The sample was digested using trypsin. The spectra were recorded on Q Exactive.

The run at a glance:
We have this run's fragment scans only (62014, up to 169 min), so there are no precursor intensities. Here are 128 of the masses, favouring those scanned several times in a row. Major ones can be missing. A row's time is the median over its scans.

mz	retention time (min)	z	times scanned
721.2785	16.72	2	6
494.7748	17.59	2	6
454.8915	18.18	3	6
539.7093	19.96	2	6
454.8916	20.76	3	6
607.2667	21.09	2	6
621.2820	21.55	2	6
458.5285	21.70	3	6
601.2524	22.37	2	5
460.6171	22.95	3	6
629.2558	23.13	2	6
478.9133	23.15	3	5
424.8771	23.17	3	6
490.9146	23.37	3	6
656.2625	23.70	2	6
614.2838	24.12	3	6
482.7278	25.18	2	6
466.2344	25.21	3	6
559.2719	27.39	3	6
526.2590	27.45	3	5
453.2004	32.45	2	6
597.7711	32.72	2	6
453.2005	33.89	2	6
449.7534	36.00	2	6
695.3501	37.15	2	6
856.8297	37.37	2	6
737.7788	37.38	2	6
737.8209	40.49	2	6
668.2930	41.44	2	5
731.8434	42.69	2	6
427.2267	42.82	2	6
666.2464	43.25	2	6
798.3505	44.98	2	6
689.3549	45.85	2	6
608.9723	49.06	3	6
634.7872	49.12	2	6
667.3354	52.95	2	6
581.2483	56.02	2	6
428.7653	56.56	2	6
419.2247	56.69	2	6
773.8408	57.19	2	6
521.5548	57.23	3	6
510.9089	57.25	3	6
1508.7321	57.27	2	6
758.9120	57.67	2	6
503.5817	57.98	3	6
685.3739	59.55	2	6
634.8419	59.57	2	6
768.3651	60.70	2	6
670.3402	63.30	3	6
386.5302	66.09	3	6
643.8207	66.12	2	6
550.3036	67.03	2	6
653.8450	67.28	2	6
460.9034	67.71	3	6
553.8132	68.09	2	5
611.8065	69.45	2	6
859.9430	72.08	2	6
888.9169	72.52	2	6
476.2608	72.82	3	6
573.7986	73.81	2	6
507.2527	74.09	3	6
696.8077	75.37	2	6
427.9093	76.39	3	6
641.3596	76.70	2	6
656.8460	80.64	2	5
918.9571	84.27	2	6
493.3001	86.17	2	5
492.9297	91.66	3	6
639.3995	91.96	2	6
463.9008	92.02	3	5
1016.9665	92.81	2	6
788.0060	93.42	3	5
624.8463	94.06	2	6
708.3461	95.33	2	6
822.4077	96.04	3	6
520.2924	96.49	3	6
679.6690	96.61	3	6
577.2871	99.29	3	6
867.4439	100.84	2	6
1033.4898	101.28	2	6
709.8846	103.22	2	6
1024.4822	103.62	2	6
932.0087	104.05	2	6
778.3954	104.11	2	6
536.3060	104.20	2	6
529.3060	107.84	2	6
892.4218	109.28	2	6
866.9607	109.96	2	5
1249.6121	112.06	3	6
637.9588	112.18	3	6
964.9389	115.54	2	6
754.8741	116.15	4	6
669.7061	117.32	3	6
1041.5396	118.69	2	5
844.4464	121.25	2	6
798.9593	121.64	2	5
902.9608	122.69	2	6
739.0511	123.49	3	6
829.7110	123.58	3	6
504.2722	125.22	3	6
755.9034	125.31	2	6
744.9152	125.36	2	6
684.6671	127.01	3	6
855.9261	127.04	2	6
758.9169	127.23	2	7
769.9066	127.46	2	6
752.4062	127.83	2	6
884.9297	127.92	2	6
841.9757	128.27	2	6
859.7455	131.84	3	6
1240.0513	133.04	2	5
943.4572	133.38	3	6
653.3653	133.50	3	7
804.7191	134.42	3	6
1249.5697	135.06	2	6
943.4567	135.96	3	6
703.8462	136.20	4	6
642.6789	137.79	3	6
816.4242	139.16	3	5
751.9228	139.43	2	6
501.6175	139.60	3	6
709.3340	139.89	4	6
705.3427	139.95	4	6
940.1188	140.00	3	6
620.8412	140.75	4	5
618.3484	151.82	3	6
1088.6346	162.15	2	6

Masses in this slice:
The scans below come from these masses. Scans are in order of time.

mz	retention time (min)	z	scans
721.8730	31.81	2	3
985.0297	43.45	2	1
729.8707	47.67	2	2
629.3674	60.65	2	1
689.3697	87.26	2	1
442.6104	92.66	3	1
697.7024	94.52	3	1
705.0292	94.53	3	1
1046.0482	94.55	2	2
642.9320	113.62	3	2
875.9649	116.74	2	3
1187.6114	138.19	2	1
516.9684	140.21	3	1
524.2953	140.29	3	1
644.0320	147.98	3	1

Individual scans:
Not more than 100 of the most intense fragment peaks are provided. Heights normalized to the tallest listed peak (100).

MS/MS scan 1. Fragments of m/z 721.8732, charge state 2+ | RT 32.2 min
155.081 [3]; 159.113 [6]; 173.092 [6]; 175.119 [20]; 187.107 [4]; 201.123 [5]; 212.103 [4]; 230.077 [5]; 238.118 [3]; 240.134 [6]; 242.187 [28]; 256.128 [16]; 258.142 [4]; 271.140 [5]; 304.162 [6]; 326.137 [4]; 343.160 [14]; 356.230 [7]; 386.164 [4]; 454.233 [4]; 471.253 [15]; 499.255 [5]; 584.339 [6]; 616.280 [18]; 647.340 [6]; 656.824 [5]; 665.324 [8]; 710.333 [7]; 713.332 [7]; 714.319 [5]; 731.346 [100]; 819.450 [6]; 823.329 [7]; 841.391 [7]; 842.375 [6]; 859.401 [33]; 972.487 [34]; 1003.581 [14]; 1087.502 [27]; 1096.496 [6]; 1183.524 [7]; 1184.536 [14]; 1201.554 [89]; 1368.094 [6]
First choice: IKNDIQPW(+15.99)QER
Certainty: weak
Other possibilities: IKNDIQP(+15.99)WQER (very weak)
Same sequence; the site is what is uncertain.
Peak assignments for the first candidate:
731.346 → y5
1201.554 → y9
972.487 → y7
859.401 → y6
242.187 → b2
1087.502 → y8
175.119 → y1
616.280 → y4-H2O
471.253 → b4
1184.536 → y9-NH3
343.160 → internal NDI
665.324 → y10 2+
713.332 → y5-H2O
841.391 → y6-H2O
356.230 → b3
842.375 → y6-NH3
304.162 → y2
584.339 → b5
714.319 → y5-NH3
230.077 → internal ND
656.824 → y10-NH3 2+
454.233 → b4-NH3

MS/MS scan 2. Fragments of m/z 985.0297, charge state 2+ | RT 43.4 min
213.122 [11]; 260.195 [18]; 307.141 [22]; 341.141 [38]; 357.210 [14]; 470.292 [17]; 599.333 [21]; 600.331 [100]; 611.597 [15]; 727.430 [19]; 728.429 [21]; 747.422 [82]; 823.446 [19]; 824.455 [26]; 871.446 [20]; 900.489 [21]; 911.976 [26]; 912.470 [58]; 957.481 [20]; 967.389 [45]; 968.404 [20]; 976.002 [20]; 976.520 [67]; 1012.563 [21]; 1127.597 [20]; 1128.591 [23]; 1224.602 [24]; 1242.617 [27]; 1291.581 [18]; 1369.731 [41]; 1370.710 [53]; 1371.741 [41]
First choice: KVELEKDDLGNKPQDIK
Certainty: very strong
Peak assignments:
600.331 → y5
976.520 → prec-NH3 2+
912.470 → y16-NH3 2+
1370.710 → y12
1369.731 → b12
341.141 → internal PQD
1242.617 → y11
911.976 → b16 2+
824.455 → b7-H2O
1224.602 → b11-NH3
1128.591 → b10 isotope
728.429 → y6
1012.563 → y9
599.333 → b5
957.481 → b8
1127.597 → b10
871.446 → y15 2+
727.430 → b6
260.195 → y2
470.292 → b4
357.210 → b3

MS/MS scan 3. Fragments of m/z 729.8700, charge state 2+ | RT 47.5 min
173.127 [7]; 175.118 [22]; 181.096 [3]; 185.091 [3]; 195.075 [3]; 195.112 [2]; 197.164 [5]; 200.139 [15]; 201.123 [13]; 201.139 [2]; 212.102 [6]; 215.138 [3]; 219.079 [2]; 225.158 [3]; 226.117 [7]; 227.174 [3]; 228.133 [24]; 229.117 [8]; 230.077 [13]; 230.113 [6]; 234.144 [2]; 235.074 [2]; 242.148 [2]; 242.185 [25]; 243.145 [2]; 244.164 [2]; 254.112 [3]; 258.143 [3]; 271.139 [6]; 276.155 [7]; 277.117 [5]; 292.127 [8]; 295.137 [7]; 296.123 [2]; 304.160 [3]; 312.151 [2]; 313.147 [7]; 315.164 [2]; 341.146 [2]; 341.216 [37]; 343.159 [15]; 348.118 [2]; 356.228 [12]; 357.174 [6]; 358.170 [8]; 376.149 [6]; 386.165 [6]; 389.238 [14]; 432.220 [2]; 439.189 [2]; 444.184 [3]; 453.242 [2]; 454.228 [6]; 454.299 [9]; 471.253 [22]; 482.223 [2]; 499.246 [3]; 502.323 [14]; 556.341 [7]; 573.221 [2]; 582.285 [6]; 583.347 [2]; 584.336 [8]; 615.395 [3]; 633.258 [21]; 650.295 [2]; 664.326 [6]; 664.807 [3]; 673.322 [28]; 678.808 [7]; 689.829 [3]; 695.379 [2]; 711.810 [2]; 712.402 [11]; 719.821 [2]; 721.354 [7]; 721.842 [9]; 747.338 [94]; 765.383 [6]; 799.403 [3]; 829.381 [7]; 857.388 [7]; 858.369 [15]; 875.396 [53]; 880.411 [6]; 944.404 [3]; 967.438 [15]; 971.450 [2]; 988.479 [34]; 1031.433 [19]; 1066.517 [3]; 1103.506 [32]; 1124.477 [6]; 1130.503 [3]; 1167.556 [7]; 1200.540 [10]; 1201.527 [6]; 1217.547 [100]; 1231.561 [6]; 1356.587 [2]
First choice: IKNDIQPW(+31.99)QER
Certainty: strong
Peak assignments:
1217.547 → y9
747.338 → y5
875.396 → y6
988.479 → y7
1103.506 → y8
673.322 → y10 2+
242.185 → b2
175.118 → y1
471.253 → b4
633.258 → y4-NH3
343.159 → internal NDI
858.369 → y6-NH3
201.123 → internal DI-CO
230.077 → internal ND
356.228 → b3
712.402 → b6
584.336 → b5
358.170 → internal KND
229.117 → internal DI
226.117 → internal QP
721.354 → prec-NH3 2+
556.341 → a5
857.388 → y6-H2O
664.326 → y10-H2O 2+
454.228 → b4-NH3
357.174 → internal DIQ
444.184 → internal QPW(+31.99)
664.807 → y10-NH3 2+
225.158 → b2-NH3
304.160 → y2
453.242 → b4-H2O
971.450 → y7-NH3
432.220 → y3
242.148 → internal IQ
243.145 → internal KN

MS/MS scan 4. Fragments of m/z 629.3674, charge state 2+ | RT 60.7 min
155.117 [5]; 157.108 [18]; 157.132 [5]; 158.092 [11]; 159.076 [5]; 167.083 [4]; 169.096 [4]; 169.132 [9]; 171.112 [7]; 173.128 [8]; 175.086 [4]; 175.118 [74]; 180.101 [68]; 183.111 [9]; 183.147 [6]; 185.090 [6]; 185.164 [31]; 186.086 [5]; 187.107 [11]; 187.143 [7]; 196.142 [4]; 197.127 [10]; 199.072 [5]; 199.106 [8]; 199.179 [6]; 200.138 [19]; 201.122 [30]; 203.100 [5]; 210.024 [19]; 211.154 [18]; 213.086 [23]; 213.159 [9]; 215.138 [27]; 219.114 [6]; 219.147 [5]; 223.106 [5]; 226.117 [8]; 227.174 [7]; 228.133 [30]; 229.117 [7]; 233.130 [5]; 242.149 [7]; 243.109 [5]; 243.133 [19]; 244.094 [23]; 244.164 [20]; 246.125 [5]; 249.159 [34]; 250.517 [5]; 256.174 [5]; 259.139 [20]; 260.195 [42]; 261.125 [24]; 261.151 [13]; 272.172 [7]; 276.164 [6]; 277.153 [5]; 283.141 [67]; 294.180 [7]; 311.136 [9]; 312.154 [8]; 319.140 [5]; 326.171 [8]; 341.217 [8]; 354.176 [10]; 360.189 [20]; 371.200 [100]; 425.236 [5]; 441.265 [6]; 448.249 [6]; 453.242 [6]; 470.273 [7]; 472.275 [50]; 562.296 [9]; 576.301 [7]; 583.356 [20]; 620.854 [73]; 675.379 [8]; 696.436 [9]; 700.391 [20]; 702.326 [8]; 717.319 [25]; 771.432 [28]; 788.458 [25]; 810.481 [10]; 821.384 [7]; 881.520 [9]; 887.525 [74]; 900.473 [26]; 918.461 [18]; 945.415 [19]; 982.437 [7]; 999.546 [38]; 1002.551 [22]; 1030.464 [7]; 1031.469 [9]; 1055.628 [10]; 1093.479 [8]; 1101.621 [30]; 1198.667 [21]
First choice: RVDVLLNATTR
Certainty: very strong
Peak assignments:
371.200 → b3
887.525 → y8
175.118 → y1
620.854 → prec-NH3 2+
1101.621 → y10
771.432 → y7-NH3
788.458 → y7
1002.551 → y9
360.189 → y3-NH3
583.356 → b5
259.139 → y2-NH3
157.108 → y1-H2O
158.092 → y1-NH3
810.481 → b7
354.176 → b3-NH3
881.520 → b8
696.436 → b6
562.296 → y5
341.217 → internal LLN
675.379 → y6
470.273 → b4
453.242 → b4-NH3
448.249 → y4
276.164 → y2
441.265 → b8 2+
256.174 → b2

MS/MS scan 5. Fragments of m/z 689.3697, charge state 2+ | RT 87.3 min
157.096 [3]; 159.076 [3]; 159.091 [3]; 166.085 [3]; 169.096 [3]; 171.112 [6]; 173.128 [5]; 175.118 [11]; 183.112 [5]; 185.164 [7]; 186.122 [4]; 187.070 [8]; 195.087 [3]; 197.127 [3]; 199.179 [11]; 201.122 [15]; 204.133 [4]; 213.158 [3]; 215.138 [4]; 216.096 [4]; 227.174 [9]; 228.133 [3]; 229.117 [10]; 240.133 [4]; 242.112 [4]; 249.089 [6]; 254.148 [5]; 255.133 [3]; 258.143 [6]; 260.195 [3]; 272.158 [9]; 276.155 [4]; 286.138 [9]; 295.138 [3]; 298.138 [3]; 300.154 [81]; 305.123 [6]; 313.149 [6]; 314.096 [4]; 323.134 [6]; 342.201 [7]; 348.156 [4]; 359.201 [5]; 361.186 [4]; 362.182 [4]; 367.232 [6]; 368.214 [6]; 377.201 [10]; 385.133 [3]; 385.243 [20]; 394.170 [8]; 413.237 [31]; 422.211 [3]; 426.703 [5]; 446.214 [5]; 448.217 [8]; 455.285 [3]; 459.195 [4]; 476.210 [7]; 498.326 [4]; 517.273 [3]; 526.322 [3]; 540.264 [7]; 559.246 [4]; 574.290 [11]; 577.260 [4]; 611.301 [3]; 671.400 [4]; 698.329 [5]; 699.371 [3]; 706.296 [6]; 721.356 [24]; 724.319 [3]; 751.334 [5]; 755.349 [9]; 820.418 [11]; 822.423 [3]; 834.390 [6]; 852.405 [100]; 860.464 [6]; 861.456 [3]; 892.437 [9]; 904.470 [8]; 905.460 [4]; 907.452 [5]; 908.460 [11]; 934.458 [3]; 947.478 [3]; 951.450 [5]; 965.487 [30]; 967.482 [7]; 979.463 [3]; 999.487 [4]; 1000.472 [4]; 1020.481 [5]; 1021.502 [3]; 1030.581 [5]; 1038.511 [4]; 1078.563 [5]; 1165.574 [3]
First choice: no confident match

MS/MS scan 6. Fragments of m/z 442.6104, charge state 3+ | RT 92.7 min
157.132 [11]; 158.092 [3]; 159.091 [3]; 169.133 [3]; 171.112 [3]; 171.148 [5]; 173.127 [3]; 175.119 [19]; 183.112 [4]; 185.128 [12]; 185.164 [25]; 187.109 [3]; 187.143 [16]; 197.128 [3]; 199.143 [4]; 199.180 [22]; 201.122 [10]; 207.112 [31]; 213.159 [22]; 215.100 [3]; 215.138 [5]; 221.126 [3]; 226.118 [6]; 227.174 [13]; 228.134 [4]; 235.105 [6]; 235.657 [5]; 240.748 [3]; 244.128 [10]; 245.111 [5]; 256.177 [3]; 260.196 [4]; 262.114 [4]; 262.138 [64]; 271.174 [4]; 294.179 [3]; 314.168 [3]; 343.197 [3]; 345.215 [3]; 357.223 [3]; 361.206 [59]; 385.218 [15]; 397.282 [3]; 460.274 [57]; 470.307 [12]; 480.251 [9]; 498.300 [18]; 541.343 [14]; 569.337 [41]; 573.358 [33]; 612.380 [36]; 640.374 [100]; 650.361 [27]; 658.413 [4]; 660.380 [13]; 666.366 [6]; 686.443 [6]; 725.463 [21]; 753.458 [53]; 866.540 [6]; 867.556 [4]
First choice: VREIAALLVVDK
Certainty: very strong
Peak assignments:
640.374 → b6
262.138 → y2
361.206 → y3
460.274 → y4
753.458 → b7
569.337 → b5
612.380 → a6
573.358 → y5
185.164 → internal LV-CO
213.159 → internal LV
199.180 → internal LL-CO
725.463 → a7
498.300 → b4
385.218 → b3
541.343 → a5
227.174 → internal LL
470.307 → a4
185.128 → internal IA
157.132 → internal IA-CO
244.128 → y2-H2O
866.540 → b8
686.443 → y6
245.111 → y2-NH3
171.148 → internal VV-CO
199.143 → internal VV
314.168 → internal EIA
343.197 → y3-H2O
256.177 → b2
397.282 → internal ALLV
357.223 → a3
215.100 → internal VD
187.109 → internal VD-CO

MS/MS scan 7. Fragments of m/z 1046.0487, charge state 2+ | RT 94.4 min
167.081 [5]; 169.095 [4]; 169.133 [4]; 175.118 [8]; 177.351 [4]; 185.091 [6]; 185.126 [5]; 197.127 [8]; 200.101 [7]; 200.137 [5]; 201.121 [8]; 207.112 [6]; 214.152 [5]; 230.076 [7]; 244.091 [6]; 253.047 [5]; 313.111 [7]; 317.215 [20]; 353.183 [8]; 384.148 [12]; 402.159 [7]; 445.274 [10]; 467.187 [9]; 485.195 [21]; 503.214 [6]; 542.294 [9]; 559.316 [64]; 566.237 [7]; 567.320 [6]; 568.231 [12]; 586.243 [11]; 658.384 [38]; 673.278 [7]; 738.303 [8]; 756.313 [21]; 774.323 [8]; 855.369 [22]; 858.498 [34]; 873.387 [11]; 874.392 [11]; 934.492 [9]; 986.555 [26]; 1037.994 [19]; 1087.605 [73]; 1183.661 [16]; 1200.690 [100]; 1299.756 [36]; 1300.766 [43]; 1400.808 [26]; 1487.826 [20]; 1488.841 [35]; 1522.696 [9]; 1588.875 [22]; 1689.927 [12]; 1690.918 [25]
First choice: AGDGTTTSTVLTQSIVNQGIK
Certainty: very strong
Peak assignments:
1200.690 → y11
1087.605 → y10
559.316 → y5
1300.766 → y12 isotope
658.384 → y6
1299.756 → y12
1488.841 → y14 isotope
858.498 → y8
986.555 → y9
1400.808 → y13
1588.875 → y15
485.195 → b6-H2O
1487.826 → y14
317.215 → y3
1183.661 → y11-NH3
384.148 → b5-H2O
1689.927 → y16
874.392 → b10-H2O isotope
586.243 → b7-H2O
873.387 → b10-H2O
445.274 → y4
542.294 → y5-NH3
201.121 → internal TV
774.323 → b9-H2O
673.278 → b8-H2O
230.076 → internal GDG
402.159 → b5
244.091 → b3

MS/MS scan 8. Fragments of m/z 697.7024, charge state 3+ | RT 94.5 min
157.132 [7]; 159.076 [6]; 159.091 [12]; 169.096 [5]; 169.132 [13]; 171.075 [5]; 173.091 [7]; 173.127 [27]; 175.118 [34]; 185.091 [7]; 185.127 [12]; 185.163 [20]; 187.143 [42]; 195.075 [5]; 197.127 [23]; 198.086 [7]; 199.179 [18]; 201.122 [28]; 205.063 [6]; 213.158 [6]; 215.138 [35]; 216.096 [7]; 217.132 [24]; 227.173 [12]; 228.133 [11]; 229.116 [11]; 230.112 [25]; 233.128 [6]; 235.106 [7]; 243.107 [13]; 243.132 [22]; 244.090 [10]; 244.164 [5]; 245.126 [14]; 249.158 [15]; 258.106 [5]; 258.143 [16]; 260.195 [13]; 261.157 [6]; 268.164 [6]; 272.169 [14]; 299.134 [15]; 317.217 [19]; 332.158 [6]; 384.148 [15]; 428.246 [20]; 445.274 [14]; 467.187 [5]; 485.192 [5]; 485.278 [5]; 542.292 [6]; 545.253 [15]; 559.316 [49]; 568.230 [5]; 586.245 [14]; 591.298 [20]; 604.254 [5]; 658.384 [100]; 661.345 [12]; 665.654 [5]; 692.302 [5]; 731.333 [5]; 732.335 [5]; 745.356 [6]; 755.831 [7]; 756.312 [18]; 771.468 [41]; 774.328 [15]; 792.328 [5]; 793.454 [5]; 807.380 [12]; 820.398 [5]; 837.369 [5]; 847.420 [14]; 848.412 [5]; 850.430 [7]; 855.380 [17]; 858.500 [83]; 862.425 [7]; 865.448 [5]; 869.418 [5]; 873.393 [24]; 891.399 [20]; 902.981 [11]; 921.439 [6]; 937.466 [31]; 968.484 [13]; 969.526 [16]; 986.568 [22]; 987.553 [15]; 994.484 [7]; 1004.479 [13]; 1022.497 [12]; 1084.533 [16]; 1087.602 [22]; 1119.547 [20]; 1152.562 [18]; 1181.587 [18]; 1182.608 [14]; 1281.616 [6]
Same neutral mass as scan 7, at another charge and at about the same time. Recurring here: scan 7's b3, y3, y4, y5, y6, y8 and y10.
First choice: AGDGTTTSTVLTQSIVNQGIK
Certainty: very strong
Peak assignments:
658.384 → y6
858.500 → y8
559.316 → y5
771.468 → y7
873.393 → b10-H2O
1087.602 → y10
428.246 → y4-NH3
891.399 → b10
317.217 → y3
969.526 → y9-NH3
774.328 → b9-H2O
384.148 → b5-H2O
445.274 → y4
586.245 → b7-H2O
1004.479 → b11
260.195 → y2
244.090 → b3
216.096 → a3
542.292 → y5-NH3
604.254 → b7
485.192 → b6-H2O
792.328 → b9

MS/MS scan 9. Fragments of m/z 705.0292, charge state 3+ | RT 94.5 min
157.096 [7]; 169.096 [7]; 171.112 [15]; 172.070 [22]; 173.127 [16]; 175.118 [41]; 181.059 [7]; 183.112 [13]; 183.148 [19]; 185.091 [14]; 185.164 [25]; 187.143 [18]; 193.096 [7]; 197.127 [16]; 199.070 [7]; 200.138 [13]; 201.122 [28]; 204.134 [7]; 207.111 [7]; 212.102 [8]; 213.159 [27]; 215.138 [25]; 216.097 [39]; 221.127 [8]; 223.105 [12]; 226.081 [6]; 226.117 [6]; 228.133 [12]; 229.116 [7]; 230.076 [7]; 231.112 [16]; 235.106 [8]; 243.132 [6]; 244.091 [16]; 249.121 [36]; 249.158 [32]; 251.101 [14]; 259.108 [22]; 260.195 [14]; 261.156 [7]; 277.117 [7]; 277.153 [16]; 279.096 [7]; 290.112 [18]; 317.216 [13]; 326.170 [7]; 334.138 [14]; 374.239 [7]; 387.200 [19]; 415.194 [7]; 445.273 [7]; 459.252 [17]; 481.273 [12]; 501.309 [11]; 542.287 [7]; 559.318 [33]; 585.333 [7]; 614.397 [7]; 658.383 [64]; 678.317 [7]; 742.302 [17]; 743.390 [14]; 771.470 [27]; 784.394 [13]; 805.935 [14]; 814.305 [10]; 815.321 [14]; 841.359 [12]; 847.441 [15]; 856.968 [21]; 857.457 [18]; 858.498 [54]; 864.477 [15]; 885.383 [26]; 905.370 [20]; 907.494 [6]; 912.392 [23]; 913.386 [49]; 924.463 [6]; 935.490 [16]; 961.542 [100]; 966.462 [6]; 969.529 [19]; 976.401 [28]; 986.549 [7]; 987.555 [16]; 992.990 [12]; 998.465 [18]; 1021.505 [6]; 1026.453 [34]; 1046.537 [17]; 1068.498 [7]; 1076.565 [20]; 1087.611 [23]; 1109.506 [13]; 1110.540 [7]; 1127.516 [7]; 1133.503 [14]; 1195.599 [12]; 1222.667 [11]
First choice: unidentified

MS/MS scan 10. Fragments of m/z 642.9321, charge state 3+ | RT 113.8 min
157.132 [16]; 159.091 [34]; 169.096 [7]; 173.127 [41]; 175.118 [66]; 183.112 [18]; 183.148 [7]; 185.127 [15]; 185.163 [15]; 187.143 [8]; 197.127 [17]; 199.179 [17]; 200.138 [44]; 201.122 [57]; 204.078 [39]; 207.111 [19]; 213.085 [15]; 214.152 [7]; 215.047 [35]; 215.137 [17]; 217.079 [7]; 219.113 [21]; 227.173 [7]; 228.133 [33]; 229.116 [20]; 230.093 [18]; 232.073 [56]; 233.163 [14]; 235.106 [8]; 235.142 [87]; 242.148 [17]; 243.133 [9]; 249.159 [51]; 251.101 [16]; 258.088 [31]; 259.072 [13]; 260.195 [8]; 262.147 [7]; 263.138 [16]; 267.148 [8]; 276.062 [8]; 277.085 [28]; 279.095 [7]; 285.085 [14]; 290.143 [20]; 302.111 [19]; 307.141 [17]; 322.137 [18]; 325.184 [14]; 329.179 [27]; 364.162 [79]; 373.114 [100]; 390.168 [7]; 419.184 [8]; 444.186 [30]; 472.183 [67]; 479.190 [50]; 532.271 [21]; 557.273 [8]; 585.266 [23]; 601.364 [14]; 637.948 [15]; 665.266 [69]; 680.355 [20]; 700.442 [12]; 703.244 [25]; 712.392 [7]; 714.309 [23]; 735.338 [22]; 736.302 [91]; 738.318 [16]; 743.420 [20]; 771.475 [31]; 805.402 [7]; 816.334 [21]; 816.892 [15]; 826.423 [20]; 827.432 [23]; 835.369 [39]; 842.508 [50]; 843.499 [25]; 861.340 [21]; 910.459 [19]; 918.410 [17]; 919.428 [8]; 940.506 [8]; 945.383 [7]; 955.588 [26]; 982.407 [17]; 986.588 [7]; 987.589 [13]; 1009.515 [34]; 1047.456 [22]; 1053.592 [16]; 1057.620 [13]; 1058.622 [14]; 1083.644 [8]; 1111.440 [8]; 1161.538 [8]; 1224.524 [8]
First choice: AC(+57.02)PC(+57.02)DVLEM(+15.99)VAWDGC(+57.02)K
Certainty: very strong
Peak assignments:
373.114 → internal PC(+57.02)D
736.302 → y6
364.162 → y3
665.266 → y5
472.183 → internal PC(+57.02)DV
232.073 → b2
479.190 → y4
835.369 → y7
204.078 → a2
159.091 → Imm-W
703.244 → b6
585.266 → internal PC(+57.02)DVL
714.309 → internal PC(+57.02)DVLE
816.334 → b7
982.407 → y8
918.410 → y8-CH4SO
307.141 → y2
1111.440 → y9
1224.524 → y10
945.383 → b8
390.168 → internal LEM(+15.99)

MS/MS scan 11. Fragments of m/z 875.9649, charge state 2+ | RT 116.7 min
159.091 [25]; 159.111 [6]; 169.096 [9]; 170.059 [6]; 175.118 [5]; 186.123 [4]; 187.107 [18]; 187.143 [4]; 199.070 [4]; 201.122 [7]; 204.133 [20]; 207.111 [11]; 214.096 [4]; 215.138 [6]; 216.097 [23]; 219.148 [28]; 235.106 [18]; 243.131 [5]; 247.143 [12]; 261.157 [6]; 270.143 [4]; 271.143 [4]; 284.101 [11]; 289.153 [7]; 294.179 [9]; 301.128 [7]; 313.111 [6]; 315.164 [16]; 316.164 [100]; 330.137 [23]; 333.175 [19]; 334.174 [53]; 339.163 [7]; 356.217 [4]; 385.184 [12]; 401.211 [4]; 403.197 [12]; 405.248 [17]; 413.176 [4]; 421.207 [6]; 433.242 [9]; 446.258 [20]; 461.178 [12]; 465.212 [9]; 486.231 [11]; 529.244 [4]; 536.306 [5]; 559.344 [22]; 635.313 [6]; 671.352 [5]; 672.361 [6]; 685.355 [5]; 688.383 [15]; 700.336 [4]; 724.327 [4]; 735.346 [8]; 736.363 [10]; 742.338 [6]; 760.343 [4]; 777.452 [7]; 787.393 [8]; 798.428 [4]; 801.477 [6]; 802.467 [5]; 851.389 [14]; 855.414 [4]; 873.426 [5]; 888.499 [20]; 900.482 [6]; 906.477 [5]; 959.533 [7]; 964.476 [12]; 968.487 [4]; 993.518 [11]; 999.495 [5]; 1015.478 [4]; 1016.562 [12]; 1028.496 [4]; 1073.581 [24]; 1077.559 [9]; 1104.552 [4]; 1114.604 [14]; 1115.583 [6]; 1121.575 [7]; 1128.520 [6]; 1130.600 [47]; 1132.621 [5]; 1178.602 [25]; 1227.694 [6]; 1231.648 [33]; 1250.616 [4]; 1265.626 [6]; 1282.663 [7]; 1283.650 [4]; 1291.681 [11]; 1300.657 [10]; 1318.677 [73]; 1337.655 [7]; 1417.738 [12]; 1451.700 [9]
First choice: VSFVSTGGGASLELLEGK
Certainty: very strong
Peak assignments:
316.164 → b3-H2O
1318.677 → y14
334.174 → b3
1130.600 → y12
1231.648 → y13
219.148 → internal FV-CO
1073.581 → y11
216.097 → internal TGG
559.344 → y5
204.133 → y2
888.499 → y8
446.258 → y4
333.175 → y3
235.106 → internal SF
187.107 → b2
405.248 → a4
315.164 → y3-H2O
688.383 → y6
1016.562 → y10
1417.738 → y15
247.143 → internal FV
207.111 → internal SF-CO
1300.657 → y14-H2O
433.242 → b4
169.096 → b2-H2O
959.533 → y9
201.122 → internal SL
215.138 → internal LE-CO
421.207 → internal SFVS
159.111 → a2
243.131 → internal LE
671.352 → y6-NH3
186.123 → y2-H2O
356.217 → internal LEL

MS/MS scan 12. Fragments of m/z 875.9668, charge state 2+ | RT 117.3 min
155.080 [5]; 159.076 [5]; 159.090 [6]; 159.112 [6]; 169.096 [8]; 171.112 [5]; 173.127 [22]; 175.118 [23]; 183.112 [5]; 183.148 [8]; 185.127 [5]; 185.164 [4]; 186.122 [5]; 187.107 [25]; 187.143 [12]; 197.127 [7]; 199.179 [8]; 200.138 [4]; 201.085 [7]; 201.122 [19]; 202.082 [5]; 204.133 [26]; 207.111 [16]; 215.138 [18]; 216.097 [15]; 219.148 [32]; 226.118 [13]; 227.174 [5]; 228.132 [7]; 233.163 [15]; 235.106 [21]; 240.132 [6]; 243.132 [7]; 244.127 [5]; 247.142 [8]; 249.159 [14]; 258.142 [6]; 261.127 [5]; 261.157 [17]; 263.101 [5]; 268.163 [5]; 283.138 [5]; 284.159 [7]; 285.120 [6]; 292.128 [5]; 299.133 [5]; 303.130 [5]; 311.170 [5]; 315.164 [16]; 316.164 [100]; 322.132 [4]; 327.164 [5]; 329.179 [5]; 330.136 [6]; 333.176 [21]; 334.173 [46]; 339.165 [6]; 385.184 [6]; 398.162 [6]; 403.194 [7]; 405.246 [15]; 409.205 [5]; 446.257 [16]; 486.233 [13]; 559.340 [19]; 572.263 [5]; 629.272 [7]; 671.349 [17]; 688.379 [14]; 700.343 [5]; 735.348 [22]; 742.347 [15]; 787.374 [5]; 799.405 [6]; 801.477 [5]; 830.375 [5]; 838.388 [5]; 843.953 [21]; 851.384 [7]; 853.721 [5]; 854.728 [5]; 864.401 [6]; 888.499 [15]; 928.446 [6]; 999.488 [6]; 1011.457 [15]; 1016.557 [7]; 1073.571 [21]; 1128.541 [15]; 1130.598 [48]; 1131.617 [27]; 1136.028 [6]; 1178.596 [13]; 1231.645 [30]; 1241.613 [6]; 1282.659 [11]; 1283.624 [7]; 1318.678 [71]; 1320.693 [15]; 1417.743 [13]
Same precursor as scan 11. Recurring here: that scan's y6, y8, y10, y11, y12, y13, y14 and y15.
First choice: VSFVSTGGGASLELLEGK
Certainty: very strong
Peak assignments:
316.164 → b3-H2O
1318.678 → y14
1130.598 → y12
334.173 → b3
219.148 → internal FV-CO
1231.645 → y13
204.133 → y2
187.107 → b2
173.127 → internal SL-CO
235.106 → internal SF
1073.571 → y11
333.176 → y3
201.122 → internal SL
559.340 → y5
215.138 → internal LE-CO
671.349 → y6-NH3
446.257 → y4
315.164 → y3-H2O
207.111 → internal SF-CO
888.499 → y8
216.097 → internal TGG
688.379 → y6
1417.743 → y15
169.096 → b2-H2O
247.142 → internal FV
199.179 → internal LL-CO
1016.557 → y10
243.132 → internal LE
159.112 → a2
183.112 → internal SL-H2O
186.122 → y2-H2O
303.130 → internal STGG
227.174 → internal LL
329.179 → internal GASL
159.076 → internal TG

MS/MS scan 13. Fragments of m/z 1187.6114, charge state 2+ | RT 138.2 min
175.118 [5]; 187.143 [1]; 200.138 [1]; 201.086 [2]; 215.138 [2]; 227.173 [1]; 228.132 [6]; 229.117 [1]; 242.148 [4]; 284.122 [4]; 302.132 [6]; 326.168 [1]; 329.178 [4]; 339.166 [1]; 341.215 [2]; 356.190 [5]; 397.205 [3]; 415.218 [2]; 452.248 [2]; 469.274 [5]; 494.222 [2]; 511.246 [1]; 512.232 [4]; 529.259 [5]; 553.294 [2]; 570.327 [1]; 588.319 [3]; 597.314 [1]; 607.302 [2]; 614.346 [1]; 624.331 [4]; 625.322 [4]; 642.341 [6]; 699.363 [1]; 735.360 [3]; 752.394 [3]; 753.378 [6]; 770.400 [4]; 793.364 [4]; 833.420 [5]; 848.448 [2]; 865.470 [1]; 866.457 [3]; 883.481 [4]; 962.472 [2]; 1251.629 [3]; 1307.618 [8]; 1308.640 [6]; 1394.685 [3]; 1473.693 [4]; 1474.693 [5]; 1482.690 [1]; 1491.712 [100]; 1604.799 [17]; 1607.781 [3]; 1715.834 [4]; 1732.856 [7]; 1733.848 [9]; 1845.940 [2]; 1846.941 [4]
First choice: AETLNLQIPSPTFEGSTGGWLR
Certainty: very strong
Peak assignments:
1491.712 → y14
1604.799 → y15
1733.848 → y16 isotope
1732.856 → y16
642.341 → b6
753.378 → b7-NH3
228.132 → internal LN
302.132 → b3
833.420 → y8
356.190 → internal NLQ
1474.693 → y14-NH3
529.259 → b5
175.118 → y1
469.274 → internal LNLQ
770.400 → b7
284.122 → b3-H2O
1473.693 → y14-H2O
512.232 → b5-NH3
883.481 → b8
242.148 → internal LQ
624.331 → b6-H2O
329.178 → internal TLN
1715.834 → y16-NH3
866.457 → b8-NH3
397.205 → b4-H2O
752.394 → b7-H2O
588.319 → y5
415.218 → b4
341.215 → internal LNL
215.138 → internal TL
962.472 → y9
201.086 → b2
1845.940 → y17
187.143 → internal TL-CO
511.246 → b5-H2O
865.470 → b8-H2O
614.346 → a6
200.138 → internal LN-CO

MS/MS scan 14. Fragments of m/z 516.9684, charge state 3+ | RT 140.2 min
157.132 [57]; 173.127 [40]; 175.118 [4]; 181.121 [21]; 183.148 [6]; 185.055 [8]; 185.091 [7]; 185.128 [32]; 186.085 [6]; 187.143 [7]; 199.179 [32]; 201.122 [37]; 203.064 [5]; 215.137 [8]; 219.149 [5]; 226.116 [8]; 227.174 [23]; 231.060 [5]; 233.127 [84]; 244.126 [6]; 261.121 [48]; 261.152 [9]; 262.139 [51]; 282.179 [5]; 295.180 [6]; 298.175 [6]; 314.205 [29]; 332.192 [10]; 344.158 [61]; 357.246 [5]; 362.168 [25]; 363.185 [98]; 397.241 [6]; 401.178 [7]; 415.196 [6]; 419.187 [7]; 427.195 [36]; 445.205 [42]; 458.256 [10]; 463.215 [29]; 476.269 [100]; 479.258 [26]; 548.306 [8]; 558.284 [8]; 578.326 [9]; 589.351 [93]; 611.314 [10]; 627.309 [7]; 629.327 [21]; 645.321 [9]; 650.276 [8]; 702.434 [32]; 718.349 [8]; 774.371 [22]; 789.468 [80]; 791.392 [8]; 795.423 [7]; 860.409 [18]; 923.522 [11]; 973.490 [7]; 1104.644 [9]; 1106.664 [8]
First choice: LAPYTTISLILTDK
Certainty: very strong
Peak assignments:
476.269 → y4
363.185 → y3
589.351 → y5
233.127 → internal PY-CO
789.468 → y7
344.158 → internal PYT-H2O
157.132 → a2
262.139 → y2
261.121 → internal PY
173.127 → internal IS-CO
201.122 → internal IS
199.179 → internal LI-CO
185.128 → b2
702.434 → y6
463.215 → internal PYTT
314.205 → internal ISL
362.168 → internal PYT
227.174 → internal LI
629.327 → b6-H2O
458.256 → y4-H2O
1104.644 → y10
215.137 → internal TI
187.143 → internal TI-CO
244.126 → y2-H2O
295.180 → y5 2+
282.179 → b3

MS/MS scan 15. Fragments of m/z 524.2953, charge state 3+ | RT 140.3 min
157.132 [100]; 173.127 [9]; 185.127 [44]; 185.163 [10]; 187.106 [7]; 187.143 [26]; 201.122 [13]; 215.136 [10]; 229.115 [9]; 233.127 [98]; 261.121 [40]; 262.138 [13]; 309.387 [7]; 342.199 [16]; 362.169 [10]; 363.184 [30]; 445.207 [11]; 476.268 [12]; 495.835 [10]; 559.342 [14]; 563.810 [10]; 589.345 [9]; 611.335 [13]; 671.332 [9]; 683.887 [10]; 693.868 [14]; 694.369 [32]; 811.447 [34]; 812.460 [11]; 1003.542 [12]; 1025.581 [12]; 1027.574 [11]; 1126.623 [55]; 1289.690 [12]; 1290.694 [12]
First choice: none found

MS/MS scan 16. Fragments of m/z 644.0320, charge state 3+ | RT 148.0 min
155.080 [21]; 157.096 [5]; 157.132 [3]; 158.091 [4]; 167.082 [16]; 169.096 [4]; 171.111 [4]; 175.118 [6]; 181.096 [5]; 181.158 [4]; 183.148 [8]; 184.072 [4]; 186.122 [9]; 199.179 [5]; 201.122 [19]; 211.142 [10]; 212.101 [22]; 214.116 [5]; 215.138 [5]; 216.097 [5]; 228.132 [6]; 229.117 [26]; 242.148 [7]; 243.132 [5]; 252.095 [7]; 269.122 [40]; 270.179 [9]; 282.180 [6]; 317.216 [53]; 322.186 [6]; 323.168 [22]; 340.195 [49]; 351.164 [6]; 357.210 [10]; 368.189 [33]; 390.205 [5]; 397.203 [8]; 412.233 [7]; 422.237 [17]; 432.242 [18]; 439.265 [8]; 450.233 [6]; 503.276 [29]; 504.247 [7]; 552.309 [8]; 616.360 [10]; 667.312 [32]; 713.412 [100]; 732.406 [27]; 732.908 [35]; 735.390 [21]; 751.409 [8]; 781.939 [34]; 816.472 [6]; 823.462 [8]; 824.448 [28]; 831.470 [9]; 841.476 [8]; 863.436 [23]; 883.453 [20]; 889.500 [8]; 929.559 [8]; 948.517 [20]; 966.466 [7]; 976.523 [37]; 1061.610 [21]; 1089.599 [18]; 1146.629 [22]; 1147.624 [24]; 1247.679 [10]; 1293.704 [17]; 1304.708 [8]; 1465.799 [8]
First choice: no confident match

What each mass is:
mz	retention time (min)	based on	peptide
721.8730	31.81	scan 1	IKNDIQPW(+15.99)QER (uncertain)
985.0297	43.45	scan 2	KVELEKDDLGNKPQDIK
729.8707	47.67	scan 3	IKNDIQPW(+31.99)QER
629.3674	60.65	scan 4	RVDVLLNATTR
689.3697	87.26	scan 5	not assigned
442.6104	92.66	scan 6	VREIAALLVVDK
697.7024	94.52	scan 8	AGDGTTTSTVLTQSIVNQGIK
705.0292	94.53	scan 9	not assigned
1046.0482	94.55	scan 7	AGDGTTTSTVLTQSIVNQGIK
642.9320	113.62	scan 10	AC(+57.02)PC(+57.02)DVLEM(+15.99)VAWDGC(+57.02)K
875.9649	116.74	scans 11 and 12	VSFVSTGGGASLELLEGK
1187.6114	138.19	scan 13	AETLNLQIPSPTFEGSTGGWLR
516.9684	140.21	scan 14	LAPYTTISLILTDK
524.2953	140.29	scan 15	not assigned
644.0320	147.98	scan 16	not assigned